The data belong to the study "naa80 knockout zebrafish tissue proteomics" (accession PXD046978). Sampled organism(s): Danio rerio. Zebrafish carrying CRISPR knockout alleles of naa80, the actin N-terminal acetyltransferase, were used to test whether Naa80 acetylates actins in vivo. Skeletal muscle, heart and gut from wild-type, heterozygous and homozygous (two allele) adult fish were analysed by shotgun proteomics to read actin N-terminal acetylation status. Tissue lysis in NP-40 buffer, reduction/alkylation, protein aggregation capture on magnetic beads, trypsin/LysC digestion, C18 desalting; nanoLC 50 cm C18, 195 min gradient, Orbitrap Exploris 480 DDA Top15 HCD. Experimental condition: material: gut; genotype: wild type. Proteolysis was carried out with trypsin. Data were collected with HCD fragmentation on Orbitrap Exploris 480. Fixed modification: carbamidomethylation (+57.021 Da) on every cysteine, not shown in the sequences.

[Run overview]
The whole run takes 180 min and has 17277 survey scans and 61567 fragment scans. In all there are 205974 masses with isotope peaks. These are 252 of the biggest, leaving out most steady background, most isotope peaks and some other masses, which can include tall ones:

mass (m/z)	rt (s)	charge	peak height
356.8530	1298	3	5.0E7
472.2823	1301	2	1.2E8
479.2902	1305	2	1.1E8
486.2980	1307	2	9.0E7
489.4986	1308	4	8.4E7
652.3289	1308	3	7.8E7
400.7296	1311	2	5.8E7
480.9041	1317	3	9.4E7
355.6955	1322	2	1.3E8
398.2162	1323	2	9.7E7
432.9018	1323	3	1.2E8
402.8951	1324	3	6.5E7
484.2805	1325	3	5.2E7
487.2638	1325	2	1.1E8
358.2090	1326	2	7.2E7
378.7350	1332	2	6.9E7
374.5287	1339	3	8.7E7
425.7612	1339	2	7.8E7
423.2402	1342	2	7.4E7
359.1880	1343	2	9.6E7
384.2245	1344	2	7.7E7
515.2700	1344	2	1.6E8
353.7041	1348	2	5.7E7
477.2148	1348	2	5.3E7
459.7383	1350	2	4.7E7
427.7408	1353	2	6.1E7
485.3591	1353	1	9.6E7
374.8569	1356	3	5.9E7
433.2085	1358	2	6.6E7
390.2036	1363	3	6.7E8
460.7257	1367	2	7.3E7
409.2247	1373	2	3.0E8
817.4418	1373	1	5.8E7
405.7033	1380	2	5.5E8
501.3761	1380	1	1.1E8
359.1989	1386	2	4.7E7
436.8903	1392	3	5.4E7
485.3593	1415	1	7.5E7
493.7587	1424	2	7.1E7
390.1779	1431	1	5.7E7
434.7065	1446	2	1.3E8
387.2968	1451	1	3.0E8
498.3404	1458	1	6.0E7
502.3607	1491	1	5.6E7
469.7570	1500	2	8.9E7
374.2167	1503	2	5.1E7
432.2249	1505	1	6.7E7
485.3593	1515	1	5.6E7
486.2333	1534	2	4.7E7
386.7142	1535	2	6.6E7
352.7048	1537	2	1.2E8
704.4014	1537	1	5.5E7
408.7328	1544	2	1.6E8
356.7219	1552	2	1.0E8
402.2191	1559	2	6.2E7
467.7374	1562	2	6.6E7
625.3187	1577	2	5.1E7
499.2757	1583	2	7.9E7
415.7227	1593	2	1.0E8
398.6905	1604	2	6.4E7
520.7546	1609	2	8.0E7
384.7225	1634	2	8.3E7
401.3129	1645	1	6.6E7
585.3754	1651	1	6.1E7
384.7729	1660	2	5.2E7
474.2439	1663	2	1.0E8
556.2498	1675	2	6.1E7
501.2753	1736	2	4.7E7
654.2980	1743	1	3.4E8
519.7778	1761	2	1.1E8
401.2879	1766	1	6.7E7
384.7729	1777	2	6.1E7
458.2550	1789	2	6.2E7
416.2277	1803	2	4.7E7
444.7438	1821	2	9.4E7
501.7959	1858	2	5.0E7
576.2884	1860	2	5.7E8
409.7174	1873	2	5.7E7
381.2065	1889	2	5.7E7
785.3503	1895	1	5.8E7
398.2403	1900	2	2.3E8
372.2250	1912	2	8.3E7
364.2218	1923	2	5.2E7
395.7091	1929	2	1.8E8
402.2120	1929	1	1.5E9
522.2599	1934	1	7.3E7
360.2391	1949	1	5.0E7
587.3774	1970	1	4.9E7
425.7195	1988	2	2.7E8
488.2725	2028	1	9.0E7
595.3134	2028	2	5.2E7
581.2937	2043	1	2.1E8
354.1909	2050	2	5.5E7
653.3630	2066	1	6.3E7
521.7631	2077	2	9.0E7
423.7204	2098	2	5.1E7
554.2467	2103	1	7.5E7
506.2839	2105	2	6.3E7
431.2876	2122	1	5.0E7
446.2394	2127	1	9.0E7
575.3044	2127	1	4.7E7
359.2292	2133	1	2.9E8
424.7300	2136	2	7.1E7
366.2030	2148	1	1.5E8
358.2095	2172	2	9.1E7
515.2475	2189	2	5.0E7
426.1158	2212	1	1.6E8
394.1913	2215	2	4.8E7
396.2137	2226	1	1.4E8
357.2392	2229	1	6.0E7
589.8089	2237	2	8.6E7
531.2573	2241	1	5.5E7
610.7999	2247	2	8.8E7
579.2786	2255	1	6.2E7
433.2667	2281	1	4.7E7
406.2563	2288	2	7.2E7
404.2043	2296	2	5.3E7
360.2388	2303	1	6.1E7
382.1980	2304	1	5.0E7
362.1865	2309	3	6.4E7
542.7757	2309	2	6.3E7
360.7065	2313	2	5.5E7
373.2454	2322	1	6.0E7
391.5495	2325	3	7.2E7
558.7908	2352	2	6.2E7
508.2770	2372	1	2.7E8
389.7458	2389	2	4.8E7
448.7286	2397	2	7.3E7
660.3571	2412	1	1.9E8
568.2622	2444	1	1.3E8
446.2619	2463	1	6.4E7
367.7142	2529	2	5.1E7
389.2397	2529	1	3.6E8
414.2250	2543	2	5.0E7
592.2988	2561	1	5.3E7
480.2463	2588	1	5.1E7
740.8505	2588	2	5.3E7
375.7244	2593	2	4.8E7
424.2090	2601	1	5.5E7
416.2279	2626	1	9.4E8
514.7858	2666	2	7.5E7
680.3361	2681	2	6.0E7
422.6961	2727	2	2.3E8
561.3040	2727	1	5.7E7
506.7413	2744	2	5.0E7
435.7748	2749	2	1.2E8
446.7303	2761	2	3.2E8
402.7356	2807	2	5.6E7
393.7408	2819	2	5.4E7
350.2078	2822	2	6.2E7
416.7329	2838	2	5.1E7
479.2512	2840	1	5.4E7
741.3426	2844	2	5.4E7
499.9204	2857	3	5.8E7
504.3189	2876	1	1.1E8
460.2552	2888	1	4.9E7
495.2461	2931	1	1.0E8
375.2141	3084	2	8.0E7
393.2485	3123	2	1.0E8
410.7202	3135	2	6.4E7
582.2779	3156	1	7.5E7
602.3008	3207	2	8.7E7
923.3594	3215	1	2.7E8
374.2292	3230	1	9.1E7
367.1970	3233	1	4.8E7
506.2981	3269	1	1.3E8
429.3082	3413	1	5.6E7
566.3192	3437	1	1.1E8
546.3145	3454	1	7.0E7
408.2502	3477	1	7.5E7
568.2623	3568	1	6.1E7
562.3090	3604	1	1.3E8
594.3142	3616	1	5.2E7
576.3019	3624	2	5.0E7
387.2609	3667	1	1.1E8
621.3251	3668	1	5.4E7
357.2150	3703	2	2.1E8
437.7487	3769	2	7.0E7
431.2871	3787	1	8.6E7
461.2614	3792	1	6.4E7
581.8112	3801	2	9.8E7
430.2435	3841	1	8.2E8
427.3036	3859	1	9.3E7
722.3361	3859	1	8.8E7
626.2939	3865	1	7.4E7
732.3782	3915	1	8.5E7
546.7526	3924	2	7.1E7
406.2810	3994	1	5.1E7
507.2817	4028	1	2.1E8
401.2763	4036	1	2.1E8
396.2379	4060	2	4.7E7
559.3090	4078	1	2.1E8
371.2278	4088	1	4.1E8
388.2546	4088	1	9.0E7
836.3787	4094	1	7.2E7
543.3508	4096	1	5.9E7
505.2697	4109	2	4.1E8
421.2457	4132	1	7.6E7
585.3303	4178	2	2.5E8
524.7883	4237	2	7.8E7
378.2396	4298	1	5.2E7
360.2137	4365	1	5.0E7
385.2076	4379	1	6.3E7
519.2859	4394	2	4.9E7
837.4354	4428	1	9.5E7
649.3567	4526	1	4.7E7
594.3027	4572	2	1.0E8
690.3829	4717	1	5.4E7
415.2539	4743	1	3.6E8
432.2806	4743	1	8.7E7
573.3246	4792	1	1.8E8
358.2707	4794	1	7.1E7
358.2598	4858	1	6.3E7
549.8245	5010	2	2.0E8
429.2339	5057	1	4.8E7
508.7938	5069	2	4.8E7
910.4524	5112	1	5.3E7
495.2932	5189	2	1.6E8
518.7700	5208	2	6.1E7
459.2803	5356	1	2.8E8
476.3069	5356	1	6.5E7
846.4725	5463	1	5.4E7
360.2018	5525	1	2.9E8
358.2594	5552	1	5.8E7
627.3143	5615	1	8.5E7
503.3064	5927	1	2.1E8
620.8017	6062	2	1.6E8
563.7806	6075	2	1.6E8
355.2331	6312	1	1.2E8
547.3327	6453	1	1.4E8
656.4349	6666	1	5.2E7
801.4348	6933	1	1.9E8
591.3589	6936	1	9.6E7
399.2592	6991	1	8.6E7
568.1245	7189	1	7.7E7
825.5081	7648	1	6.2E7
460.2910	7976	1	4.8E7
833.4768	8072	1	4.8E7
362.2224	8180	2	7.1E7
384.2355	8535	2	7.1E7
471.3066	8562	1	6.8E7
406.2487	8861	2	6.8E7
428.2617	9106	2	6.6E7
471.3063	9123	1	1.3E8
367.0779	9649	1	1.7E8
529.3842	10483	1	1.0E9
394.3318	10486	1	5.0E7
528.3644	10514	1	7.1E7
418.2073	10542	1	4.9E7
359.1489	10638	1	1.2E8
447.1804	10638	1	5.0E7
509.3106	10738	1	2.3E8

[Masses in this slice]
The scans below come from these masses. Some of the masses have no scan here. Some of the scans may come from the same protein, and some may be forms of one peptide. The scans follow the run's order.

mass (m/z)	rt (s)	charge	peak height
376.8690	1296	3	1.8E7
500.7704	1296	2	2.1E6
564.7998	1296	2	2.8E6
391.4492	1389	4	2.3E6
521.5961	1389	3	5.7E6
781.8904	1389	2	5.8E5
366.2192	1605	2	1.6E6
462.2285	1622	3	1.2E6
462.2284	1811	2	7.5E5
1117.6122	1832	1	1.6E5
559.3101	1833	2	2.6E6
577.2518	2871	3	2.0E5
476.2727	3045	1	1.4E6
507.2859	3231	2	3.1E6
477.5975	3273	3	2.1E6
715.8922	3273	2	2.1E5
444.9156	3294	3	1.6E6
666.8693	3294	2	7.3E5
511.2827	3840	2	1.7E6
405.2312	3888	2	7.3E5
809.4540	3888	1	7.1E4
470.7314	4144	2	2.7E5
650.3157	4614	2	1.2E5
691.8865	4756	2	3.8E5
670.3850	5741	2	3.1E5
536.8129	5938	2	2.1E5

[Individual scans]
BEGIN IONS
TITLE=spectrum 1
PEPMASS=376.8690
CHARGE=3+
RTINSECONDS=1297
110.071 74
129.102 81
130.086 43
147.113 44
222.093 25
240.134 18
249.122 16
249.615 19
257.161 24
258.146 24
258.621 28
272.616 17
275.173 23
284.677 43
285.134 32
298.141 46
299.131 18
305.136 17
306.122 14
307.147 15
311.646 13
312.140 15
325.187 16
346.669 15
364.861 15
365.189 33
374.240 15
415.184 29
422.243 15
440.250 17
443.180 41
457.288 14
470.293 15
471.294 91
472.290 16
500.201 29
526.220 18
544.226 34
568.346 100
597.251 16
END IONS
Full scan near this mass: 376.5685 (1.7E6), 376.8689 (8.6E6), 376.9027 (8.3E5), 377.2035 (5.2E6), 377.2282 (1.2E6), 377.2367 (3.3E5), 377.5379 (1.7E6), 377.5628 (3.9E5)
Sequence: QGHHTPPVQK, probability 99%
Annotated peaks: 110.071 -> imm(H) | 129.102 -> y1-H2O | 130.086 -> y1-NH3 | 147.113 -> y1 | 222.093 -> b4-NH3^2 | 257.161 -> y2-H2O | 258.146 -> y2-NH3 | 272.616 -> b5-NH3^2 | 275.173 -> y2 | 284.677 -> y5^2 | 305.136 -> b3-H2O | 306.122 -> b3-NH3 | 325.187 -> int(PVQ) | 374.240 -> y3 | 422.243 -> int(PPVQ) | 443.180 -> b4-NH3 | 471.294 -> y4 | 544.226 -> b5-NH3 | 568.346 -> y5

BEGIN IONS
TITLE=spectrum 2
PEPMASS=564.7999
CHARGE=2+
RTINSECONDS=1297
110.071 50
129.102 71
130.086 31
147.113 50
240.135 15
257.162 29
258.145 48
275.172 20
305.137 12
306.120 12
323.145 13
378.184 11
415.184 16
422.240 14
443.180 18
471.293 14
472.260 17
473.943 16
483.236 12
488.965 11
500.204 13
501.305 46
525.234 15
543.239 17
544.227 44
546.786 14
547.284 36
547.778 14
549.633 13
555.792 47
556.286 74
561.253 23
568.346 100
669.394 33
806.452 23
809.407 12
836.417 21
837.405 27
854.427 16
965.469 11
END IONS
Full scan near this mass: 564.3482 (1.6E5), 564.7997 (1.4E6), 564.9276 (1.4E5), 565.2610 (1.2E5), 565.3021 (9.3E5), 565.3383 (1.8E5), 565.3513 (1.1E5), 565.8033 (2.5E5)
Same neutral mass as scan 1, at another charge and at about the same time. Recurring here: that scan's y1, y2, y4 and y5.
Sequence: QGHHTPPVQK, probability 99%
Annotated peaks: 110.071 -> imm(H) | 129.102 -> y1-H2O | 130.086 -> y1-NH3 | 147.113 -> y1 | 257.162 -> y2-H2O | 258.145 -> y2-NH3 | 275.172 -> y2 | 305.137 -> b3-H2O | 306.120 -> b3-NH3 | 323.145 -> b3 | 378.184 -> b7^2 | 422.240 -> int(PPVQ) | 443.180 -> b4-NH3 | 471.293 -> y4 | 472.260 -> y8^2 | 483.236 -> b9-NH3^2 | 543.239 -> b5-H2O | 544.227 -> b5-NH3 | 555.792 -> prec-H2O^2 | 556.286 -> prec-NH3^2 | 561.253 -> b5 | 568.346 -> y5 | 669.394 -> y6 | 806.452 -> y7 | 836.417 -> b8-H2O | 837.405 -> b8-NH3 | 854.427 -> b8 | 965.469 -> b9-NH3

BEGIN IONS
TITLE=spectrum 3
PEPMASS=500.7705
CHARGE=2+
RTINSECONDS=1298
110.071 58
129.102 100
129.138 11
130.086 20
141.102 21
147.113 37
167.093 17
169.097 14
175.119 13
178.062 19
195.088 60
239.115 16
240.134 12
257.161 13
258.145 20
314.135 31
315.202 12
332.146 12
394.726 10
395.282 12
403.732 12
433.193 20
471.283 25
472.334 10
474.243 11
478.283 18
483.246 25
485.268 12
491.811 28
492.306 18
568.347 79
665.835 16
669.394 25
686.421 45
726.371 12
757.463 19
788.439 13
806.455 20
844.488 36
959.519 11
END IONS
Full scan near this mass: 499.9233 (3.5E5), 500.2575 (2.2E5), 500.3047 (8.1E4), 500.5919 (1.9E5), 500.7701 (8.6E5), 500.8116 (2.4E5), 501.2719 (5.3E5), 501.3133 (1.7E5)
Against scan 2, the neutral mass is about 128.06 Da lighter. The two peak together, so the shorter may have broken off the longer in the ion source. Recurring here: scan 2's y1, y5, y6 and y7. Moved by the same mass: that scan's b3 to 195.088 (b2 here), b5 to 433.193 (b4 here), b8 to 726.371 (b7 here).
Sequence: GHHTPPVQK, probability 99%
Annotated peaks: 110.071 -> imm(H) | 129.102 -> y1-H2O | 130.086 -> y1-NH3 | 147.113 -> y1 | 167.093 -> a2 | 195.088 -> b2 | 239.115 -> int(HT) | 257.161 -> y2-H2O | 258.145 -> y2-NH3 | 314.135 -> b3-H2O | 332.146 -> b3 | 394.726 -> y7-H2O^2 | 403.732 -> y7^2 | 433.193 -> b4 | 568.347 -> y5 | 669.394 -> y6 | 726.371 -> b7 | 788.439 -> y7-H2O | 806.455 -> y7

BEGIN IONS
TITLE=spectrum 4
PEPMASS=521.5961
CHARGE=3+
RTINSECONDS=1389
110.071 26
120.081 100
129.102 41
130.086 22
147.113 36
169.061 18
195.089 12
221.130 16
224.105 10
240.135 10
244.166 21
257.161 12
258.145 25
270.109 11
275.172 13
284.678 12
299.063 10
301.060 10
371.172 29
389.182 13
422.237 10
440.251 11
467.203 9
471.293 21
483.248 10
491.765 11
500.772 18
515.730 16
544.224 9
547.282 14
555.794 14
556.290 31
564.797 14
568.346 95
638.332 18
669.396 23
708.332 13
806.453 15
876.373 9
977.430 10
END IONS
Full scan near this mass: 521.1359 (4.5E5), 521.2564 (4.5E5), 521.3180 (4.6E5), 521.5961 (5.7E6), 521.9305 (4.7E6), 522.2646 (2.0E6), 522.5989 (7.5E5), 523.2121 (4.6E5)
Against scan 2, the neutral mass is about 434.18 Da heavier. Shared peaks include scan 2's y1, y2, y4, y5, y6 and y7.
Sequence: EGTFQGHHTPPVQK, probability 99%
Annotated peaks: 110.071 -> imm(H) | 120.081 -> imm(F) | 129.102 -> y1-H2O | 130.086 -> y1-NH3 | 147.113 -> y1 | 169.061 -> b2-H2O | 195.089 -> int(GH) | 257.161 -> y2-H2O | 258.145 -> y2-NH3 | 270.109 -> b3-H2O | 275.172 -> y2 | 284.678 -> y5^2 | 471.293 -> y4 | 491.765 -> y9-H2O^2 | 500.772 -> y9^2 | 555.794 -> y10-H2O^2 | 556.290 -> y10-NH3^2 | 564.797 -> y10^2 | 568.346 -> y5 | 638.332 -> y11^2 | 669.396 -> y6 | 806.453 -> y7 | 876.373 -> b8-H2O | 977.430 -> b9-H2O

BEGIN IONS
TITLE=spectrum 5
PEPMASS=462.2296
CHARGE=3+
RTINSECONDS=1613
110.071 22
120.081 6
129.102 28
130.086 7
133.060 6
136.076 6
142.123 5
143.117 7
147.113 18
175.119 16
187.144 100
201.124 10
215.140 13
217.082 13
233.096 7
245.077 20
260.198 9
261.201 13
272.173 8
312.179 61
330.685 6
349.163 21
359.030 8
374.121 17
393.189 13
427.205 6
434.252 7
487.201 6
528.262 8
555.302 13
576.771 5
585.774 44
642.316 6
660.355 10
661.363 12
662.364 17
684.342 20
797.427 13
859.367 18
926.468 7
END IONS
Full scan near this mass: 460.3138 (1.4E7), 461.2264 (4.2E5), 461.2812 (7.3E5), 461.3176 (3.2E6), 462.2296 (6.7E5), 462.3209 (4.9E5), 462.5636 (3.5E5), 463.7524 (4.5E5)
Sequence: TIDEELEKDHR, probability 99%
Annotated peaks: 110.071 -> imm(H) | 175.119 -> y1 | 187.144 -> a2 | 215.140 -> b2 | 217.082 -> int(DE-CO) | 245.077 -> int(DE) | 312.179 -> y2 | 374.121 -> int(DEE) | 427.205 -> y3 | 487.201 -> int(IDEE) | 528.262 -> y8^2 | 555.302 -> y4 | 576.771 -> y9-H2O^2 | 585.774 -> y9^2 | 642.316 -> y10^2 | 684.342 -> y5 | 797.427 -> y6 | 926.468 -> y7

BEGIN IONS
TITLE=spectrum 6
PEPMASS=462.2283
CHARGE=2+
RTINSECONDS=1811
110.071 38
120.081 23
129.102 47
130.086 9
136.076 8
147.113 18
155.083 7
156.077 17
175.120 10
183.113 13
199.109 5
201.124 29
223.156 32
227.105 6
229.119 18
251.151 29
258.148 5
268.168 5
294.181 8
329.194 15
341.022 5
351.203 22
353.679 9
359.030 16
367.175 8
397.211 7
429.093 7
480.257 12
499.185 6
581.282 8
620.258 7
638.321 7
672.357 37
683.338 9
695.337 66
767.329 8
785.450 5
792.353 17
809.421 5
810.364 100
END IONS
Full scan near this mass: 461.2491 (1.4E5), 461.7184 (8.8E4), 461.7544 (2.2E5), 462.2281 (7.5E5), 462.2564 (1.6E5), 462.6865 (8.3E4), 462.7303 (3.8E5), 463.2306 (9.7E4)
Sequence: IDGGTEGFK, probability 99%
Annotated peaks: 120.081 -> imm(F) | 129.102 -> y1-H2O | 130.086 -> y1-NH3 | 147.113 -> y1 | 201.124 -> a2 | 229.119 -> b2 | 258.148 -> a3 | 294.181 -> y2 | 351.203 -> y3 | 638.321 -> y6 | 695.337 -> y7 | 792.353 -> y8-H2O | 810.364 -> y8

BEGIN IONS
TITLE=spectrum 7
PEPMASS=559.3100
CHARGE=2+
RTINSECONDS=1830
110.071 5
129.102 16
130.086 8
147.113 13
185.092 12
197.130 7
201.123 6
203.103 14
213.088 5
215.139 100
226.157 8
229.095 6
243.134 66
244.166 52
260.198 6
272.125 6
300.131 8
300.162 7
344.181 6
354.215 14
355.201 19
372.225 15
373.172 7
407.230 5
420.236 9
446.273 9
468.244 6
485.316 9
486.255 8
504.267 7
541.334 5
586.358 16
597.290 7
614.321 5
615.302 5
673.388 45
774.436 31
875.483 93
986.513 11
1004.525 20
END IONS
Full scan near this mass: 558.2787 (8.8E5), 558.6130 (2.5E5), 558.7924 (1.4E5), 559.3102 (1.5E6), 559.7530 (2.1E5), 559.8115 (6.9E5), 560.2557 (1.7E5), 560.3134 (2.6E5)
Sequence: LETTSTIQPK, probability 99%
Annotated peaks: 129.102 -> y1-H2O | 130.086 -> y1-NH3 | 147.113 -> y1 | 185.092 -> int(TT-H2O) | 203.103 -> int(TT) | 215.139 -> a2 | 226.157 -> y2-H2O | 243.134 -> b2 | 244.166 -> y2 | 344.181 -> b3 | 354.215 -> y3-H2O | 355.201 -> y3-NH3 | 372.225 -> y3 | 586.358 -> y5 | 615.302 -> b6-H2O | 673.388 -> y6 | 774.436 -> y7 | 875.483 -> y8 | 986.513 -> y9-H2O | 1004.525 -> y9

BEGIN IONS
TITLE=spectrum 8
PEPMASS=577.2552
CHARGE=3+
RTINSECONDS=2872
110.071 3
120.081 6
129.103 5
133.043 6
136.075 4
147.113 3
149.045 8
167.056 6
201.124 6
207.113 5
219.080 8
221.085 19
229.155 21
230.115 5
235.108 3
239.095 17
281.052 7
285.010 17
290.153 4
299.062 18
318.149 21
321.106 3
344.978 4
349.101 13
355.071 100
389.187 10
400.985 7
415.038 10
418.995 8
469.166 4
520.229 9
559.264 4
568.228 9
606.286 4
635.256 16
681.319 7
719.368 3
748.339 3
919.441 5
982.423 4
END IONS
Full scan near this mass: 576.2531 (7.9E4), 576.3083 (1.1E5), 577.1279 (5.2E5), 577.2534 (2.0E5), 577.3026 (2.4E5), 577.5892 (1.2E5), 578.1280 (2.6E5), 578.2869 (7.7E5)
Sequence: SHDEVLADDLDANCR, probability 90%
Annotated peaks: 110.071 -> imm(H) | 133.043 -> imm(C(cam)) | 469.166 -> b4 | 520.229 -> y4 | 635.256 -> y5 | 681.319 -> b6 | 748.339 -> y6

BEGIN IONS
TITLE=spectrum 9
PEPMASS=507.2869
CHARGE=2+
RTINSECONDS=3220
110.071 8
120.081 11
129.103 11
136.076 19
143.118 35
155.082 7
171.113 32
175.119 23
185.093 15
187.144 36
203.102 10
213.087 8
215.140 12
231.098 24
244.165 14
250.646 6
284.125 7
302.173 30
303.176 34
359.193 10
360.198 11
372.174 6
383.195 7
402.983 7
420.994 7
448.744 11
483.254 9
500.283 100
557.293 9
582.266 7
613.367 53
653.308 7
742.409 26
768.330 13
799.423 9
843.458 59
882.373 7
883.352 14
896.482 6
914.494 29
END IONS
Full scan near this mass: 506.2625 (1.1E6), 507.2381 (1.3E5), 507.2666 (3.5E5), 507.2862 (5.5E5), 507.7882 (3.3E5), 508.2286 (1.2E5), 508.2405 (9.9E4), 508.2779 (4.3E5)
Sequence: VATELPLDR, probability 99%
Annotated peaks: 143.118 -> a2 | 171.113 -> b2 | 175.119 -> y1 | 203.102 -> int(TE-CO) | 213.087 -> int(TE-H2O) | 231.098 -> int(TE) | 244.165 -> a3 | 250.646 -> y4^2 | 383.195 -> b4-H2O | 448.744 -> y8-H2O^2 | 483.254 -> y4-NH3 | 500.283 -> y4 | 613.367 -> y5 | 742.409 -> y6 | 843.458 -> y7 | 896.482 -> y8-H2O | 914.494 -> y8

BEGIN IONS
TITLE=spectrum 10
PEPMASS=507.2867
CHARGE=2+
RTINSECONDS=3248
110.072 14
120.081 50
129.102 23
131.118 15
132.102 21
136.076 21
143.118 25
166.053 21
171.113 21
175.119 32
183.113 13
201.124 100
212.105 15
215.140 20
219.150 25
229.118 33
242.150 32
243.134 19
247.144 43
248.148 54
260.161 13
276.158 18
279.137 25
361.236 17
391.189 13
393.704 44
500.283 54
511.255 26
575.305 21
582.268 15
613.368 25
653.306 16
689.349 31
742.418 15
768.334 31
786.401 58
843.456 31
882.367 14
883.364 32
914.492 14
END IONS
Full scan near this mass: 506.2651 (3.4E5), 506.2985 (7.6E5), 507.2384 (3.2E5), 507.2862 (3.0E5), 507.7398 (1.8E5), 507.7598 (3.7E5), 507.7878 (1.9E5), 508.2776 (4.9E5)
Same precursor as scan 9 and at about the same time. Shared peaks include that scan's b2, y1, y4, y5, y6, y7 and y8.
Sequence: VATELPLDR, probability 99%
Annotated peaks: 143.118 -> a2 | 171.113 -> b2 | 175.119 -> y1 | 500.283 -> y4 | 613.368 -> y5 | 742.418 -> y6 | 843.456 -> y7 | 914.492 -> y8

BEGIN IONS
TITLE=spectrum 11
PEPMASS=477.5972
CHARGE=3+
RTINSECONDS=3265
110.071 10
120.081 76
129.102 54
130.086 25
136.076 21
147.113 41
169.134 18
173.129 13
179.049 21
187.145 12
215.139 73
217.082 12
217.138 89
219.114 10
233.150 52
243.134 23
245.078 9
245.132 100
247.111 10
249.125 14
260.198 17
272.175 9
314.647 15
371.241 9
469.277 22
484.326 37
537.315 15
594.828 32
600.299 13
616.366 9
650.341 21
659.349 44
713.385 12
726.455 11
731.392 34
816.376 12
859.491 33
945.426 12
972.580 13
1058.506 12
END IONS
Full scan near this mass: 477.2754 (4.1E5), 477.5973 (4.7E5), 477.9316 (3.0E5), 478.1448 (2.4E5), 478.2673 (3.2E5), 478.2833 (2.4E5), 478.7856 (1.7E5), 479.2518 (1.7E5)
Sequence: LEDTLKDENLIK, probability 99%
Annotated peaks: 129.102 -> y1-H2O | 130.086 -> y1-NH3 | 147.113 -> y1 | 187.145 -> y3^2 | 215.139 -> a2 | 243.134 -> b2 | 260.198 -> y2 | 537.315 -> y9^2 | 594.828 -> y10^2 | 616.366 -> y5 | 650.341 -> y11-H2O^2 | 659.349 -> y11^2 | 713.385 -> y6-H2O | 731.392 -> y6 | 859.491 -> y7 | 972.580 -> y8 | 1058.506 -> b9

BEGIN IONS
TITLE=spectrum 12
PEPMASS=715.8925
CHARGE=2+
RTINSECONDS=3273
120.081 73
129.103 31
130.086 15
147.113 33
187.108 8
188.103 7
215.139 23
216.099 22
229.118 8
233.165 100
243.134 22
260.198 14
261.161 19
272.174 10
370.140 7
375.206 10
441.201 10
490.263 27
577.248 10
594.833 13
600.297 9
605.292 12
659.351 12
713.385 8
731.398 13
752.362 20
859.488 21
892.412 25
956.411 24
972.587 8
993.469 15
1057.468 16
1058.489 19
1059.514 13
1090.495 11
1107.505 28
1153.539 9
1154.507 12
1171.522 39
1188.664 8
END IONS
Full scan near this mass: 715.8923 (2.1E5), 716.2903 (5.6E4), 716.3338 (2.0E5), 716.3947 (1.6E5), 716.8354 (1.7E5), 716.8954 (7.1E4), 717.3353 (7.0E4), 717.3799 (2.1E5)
The same neutral mass as scan 11, in a different charge state and at about the same time. Shared peaks include that scan's b9, y1, y2, y6, y7, y8, y10^2 and y11^2.
Sequence: LEDTLKDENLIK, probability 99%
Annotated peaks: 129.103 -> y1-H2O | 130.086 -> y1-NH3 | 147.113 -> y1 | 215.139 -> a2 | 243.134 -> b2 | 260.198 -> y2 | 441.201 -> b4-H2O | 594.833 -> y10^2 | 659.351 -> y11^2 | 713.385 -> y6-H2O | 731.398 -> y6 | 859.488 -> y7 | 972.587 -> y8 | 1058.489 -> b9 | 1188.664 -> y10

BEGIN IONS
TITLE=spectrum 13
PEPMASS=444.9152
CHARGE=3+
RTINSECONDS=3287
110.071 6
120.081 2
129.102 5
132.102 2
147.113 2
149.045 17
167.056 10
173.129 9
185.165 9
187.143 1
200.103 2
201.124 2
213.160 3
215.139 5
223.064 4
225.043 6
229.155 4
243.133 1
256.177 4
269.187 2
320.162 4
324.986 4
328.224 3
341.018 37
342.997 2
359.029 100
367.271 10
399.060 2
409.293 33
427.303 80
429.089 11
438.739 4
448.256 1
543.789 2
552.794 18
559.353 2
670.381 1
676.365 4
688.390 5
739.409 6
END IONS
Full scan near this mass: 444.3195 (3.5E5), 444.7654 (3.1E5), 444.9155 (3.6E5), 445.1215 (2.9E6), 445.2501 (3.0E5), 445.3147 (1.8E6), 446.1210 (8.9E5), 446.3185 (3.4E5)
Sequence: RVPVGTEHLDPL, probability 75%
Annotated peaks: 110.071 -> imm(H) | 120.081 -> b2-NH3^2 | 132.102 -> y1 | 229.155 -> y2 | 256.177 -> b2 | 438.739 -> b8^2 | 543.789 -> b10-H2O^2 | 552.794 -> b10^2 | 739.409 -> b7

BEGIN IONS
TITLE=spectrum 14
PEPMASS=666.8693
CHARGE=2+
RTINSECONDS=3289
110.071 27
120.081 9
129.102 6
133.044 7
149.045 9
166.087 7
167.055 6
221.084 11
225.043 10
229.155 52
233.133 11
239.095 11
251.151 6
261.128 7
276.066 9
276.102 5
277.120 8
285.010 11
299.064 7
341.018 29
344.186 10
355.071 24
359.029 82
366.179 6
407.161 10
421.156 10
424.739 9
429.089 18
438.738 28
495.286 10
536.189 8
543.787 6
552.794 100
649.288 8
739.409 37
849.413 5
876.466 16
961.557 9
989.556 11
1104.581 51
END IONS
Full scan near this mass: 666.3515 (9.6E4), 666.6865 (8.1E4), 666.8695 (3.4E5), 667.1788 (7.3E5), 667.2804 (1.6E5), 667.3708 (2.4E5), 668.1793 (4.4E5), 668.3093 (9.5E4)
Sequence: RVPVGTEHLDPL, probability 70%
Annotated peaks: 110.071 -> imm(H) | 229.155 -> y2 | 251.151 -> int(HL) | 344.186 -> y3 | 366.179 -> int(HLD) | 438.738 -> b8^2 | 495.286 -> b9^2 | 543.787 -> b10-H2O^2 | 552.794 -> b10^2 | 739.409 -> b7 | 876.466 -> b8 | 961.557 -> a9 | 989.556 -> b9 | 1104.581 -> b10

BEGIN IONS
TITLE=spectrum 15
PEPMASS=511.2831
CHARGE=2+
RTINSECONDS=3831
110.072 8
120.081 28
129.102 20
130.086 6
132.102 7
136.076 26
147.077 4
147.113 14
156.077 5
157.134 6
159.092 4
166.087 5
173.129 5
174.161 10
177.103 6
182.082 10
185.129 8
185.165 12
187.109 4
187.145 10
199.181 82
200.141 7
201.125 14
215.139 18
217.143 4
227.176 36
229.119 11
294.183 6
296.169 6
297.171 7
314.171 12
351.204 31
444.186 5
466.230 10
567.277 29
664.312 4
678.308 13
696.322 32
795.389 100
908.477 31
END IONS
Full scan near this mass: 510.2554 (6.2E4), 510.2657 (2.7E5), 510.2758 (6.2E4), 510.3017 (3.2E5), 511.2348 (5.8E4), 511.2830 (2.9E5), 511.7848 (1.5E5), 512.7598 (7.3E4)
Sequence: ILVETDGFK, probability 99%
Annotated peaks: 120.081 -> imm(F) | 129.102 -> y1-H2O | 130.086 -> y1-NH3 | 147.113 -> y1 | 199.181 -> a2 | 201.125 -> int(VE-CO) | 227.176 -> b2 | 229.119 -> int(VE) | 294.183 -> y2 | 351.204 -> y3 | 466.230 -> y4 | 567.277 -> y5 | 678.308 -> y6-H2O | 696.322 -> y6 | 795.389 -> y7 | 908.477 -> y8

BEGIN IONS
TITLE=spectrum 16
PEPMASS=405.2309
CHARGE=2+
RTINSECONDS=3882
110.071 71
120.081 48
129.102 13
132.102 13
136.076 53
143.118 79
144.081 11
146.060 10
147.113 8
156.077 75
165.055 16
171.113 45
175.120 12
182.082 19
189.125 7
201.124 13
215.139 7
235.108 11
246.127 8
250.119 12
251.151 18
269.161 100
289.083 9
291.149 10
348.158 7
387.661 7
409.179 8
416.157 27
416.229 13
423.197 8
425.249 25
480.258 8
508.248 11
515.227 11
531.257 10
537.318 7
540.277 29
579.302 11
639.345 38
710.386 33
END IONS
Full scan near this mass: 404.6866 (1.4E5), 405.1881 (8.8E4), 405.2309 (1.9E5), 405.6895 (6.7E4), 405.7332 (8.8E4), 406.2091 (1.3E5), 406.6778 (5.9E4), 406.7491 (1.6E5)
Sequence: VAVDGVHL, probability 99%
Annotated peaks: 110.071 -> imm(H) | 132.102 -> y1 | 143.118 -> a2 | 171.113 -> b2 | 251.151 -> y2-H2O | 269.161 -> y2 | 425.249 -> y4 | 540.277 -> y5 | 639.345 -> y6 | 710.386 -> y7

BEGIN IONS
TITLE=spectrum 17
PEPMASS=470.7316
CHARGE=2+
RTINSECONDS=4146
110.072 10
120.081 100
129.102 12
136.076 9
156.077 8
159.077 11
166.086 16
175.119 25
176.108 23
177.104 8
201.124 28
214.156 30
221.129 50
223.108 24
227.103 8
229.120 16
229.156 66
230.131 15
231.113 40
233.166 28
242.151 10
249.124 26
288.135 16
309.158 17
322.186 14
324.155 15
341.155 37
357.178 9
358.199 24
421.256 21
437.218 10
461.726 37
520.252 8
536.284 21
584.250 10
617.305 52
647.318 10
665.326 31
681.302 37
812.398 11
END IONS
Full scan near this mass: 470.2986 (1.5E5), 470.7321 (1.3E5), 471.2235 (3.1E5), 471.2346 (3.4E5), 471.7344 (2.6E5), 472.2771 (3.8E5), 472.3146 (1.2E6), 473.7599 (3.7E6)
Sequence: QFEDVFR, probability 99%
Annotated peaks: 120.081 -> imm(F) | 175.119 -> y1 | 322.186 -> y2 | 421.256 -> y3 | 461.726 -> prec-H2O^2 | 536.284 -> y4 | 647.318 -> y5-H2O | 665.326 -> y5 | 812.398 -> y6

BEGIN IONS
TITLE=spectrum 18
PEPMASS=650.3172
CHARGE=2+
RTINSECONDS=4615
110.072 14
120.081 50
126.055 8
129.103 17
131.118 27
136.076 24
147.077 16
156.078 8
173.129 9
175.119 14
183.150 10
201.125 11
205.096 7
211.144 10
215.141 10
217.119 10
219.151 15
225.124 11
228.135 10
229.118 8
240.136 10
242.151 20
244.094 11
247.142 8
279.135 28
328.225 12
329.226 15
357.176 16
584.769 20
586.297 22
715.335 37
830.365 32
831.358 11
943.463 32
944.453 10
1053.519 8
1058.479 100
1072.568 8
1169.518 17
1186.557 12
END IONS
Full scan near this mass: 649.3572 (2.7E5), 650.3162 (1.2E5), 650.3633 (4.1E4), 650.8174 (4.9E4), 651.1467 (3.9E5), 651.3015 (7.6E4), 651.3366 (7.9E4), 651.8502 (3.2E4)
Sequence: IQDLDETFYR, probability 99%
Annotated peaks: 120.081 -> imm(F) | 136.076 -> imm(Y) | 175.119 -> y1 | 201.125 -> int(DL-CO) | 225.124 -> b2-NH3 | 229.118 -> int(DL) | 242.151 -> b2 | 244.094 -> int(QD) | 357.176 -> b3 | 584.769 -> y9-H2O^2 | 586.297 -> y4 | 715.335 -> y5 | 830.365 -> y6 | 943.463 -> y7 | 944.453 -> b8-H2O | 1058.479 -> y8 | 1169.518 -> y9-NH3 | 1186.557 -> y9

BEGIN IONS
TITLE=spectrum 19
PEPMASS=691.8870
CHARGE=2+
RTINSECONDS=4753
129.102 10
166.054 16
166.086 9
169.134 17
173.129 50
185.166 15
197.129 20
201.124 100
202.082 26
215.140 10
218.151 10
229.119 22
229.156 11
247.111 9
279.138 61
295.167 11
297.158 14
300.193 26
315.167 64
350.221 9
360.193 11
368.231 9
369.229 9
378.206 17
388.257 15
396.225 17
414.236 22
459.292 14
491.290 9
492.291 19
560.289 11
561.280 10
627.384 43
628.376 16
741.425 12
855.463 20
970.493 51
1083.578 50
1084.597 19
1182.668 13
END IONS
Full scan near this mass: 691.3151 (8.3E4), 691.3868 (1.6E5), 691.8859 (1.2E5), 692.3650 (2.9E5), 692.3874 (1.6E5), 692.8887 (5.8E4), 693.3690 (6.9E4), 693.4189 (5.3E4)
Sequence: SLVLDNNPAAGLAK, probability 99%
Annotated peaks: 129.102 -> y1-H2O | 173.129 -> a2 | 201.124 -> b2 | 218.151 -> y2 | 229.119 -> int(LD) | 297.158 -> int(PAAG) | 300.193 -> b3 | 388.257 -> y4 | 459.292 -> y5 | 627.384 -> y7 | 741.425 -> y8 | 855.463 -> y9 | 970.493 -> y10 | 1083.578 -> y11 | 1182.668 -> y12

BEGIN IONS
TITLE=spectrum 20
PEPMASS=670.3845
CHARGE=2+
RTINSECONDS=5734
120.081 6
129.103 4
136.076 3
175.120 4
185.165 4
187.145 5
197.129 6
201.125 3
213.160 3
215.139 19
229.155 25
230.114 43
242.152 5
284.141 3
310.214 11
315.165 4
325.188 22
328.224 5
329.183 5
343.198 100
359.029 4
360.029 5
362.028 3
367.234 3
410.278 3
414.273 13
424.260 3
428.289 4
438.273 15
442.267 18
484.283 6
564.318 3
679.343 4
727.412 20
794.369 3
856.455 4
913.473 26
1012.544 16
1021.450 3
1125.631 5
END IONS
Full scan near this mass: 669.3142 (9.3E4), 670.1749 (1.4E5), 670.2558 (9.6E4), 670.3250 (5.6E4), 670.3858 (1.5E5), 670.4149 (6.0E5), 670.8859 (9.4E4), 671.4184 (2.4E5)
Sequence: ITIVGEPIIGGDR, probability 99%
Annotated peaks: 175.120 -> y1 | 187.145 -> a2 | 197.129 -> b2-H2O | 215.139 -> b2 | 310.214 -> b3-H2O | 328.224 -> b3 | 438.273 -> int(PIIGG) | 727.412 -> y7 | 856.455 -> y8 | 913.473 -> y9 | 1012.544 -> y10 | 1125.631 -> y11

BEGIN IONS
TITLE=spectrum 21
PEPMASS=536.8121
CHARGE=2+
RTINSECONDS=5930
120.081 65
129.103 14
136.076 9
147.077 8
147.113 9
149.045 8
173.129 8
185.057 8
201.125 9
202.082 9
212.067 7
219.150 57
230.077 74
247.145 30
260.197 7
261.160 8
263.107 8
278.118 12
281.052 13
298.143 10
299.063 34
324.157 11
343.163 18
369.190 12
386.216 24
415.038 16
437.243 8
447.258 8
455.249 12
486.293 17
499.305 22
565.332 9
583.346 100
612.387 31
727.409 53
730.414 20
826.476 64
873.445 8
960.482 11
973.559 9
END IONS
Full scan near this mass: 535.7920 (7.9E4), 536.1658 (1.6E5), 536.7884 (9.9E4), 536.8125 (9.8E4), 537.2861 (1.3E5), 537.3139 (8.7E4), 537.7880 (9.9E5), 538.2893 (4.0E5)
Sequence: VFVDLLPNR, probability 98%
Annotated peaks: 120.081 -> imm(F) | 219.150 -> a2 | 247.145 -> b2 | 369.190 -> y3-NH3 | 386.216 -> y3 | 499.305 -> y4 | 612.387 -> y5 | 727.409 -> y6 | 826.476 -> y7 | 973.559 -> y8

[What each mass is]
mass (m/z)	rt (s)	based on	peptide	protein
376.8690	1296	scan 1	QGHHTPPVQK	mt-co3
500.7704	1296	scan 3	GHHTPPVQK	mt-co3
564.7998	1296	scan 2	QGHHTPPVQK	mt-co3
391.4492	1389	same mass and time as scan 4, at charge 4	EGTFQGHHTPPVQK	mt-co3
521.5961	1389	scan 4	EGTFQGHHTPPVQK	mt-co3
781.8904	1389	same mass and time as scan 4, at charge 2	EGTFQGHHTPPVQK	mt-co3
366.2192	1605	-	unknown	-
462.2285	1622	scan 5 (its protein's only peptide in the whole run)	TIDEELEKDHR	tmx2b (rests on one peptide)
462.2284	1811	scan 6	IDGGTEGFK	uba3
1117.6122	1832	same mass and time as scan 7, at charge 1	LETTSTIQPK	slc27a4
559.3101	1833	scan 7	LETTSTIQPK	slc27a4
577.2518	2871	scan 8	SHDEVLADDLDANCR	itgb1b.1
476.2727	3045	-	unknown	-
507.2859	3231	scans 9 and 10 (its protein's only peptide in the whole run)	VATELPLDR	crp (rests on one peptide)
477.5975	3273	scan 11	LEDTLKDENLIK	gss
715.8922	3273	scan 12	LEDTLKDENLIK	gss
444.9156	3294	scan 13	RVPVGTEHLDPL (uncertain)	slc27a4, if the peptide is right
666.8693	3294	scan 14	RVPVGTEHLDPL (uncertain)	slc27a4, if the peptide is right
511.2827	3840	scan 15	ILVETDGFK	lgals3a
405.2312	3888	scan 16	VAVDGVHL	lgals3a
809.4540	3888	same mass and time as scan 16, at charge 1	VAVDGVHL	lgals3a
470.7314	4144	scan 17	QFEDVFR	gss
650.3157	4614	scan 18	IQDLDETFYR	uba3
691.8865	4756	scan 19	SLVLDNNPAAGLAK	gss
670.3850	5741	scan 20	ITIVGEPIIGGDR	lgals3a
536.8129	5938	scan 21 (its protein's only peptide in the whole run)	VFVDLLPNR	abcg2b (rests on one peptide)

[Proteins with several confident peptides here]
- Scans 1, 2, 3 and 4: 3 peptides of Cytochrome c oxidase subunit 3 (mt-co3, Q9MIY4). These scans cover residues 64-77 of its 261 residues.
- Scans 6 and 18: 2 peptides of NEDD8-activating enzyme E1 catalytic subunit (uba3, Q7ZVX6). These scans cover residues 147-156 and 198-206 of its 462 residues.
- Scans 11, 12, 17 and 19: 3 peptides of Glutathione synthetase (gss, Q5XJT8). These scans cover residues 5-16, 177-190 and 238-244 of its 475 residues.
- Scans 15, 16 and 20: 3 peptides of Galectin (lgals3a, A0AB13A476). These scans cover residues 253-265 and 320-336 of its 368 residues.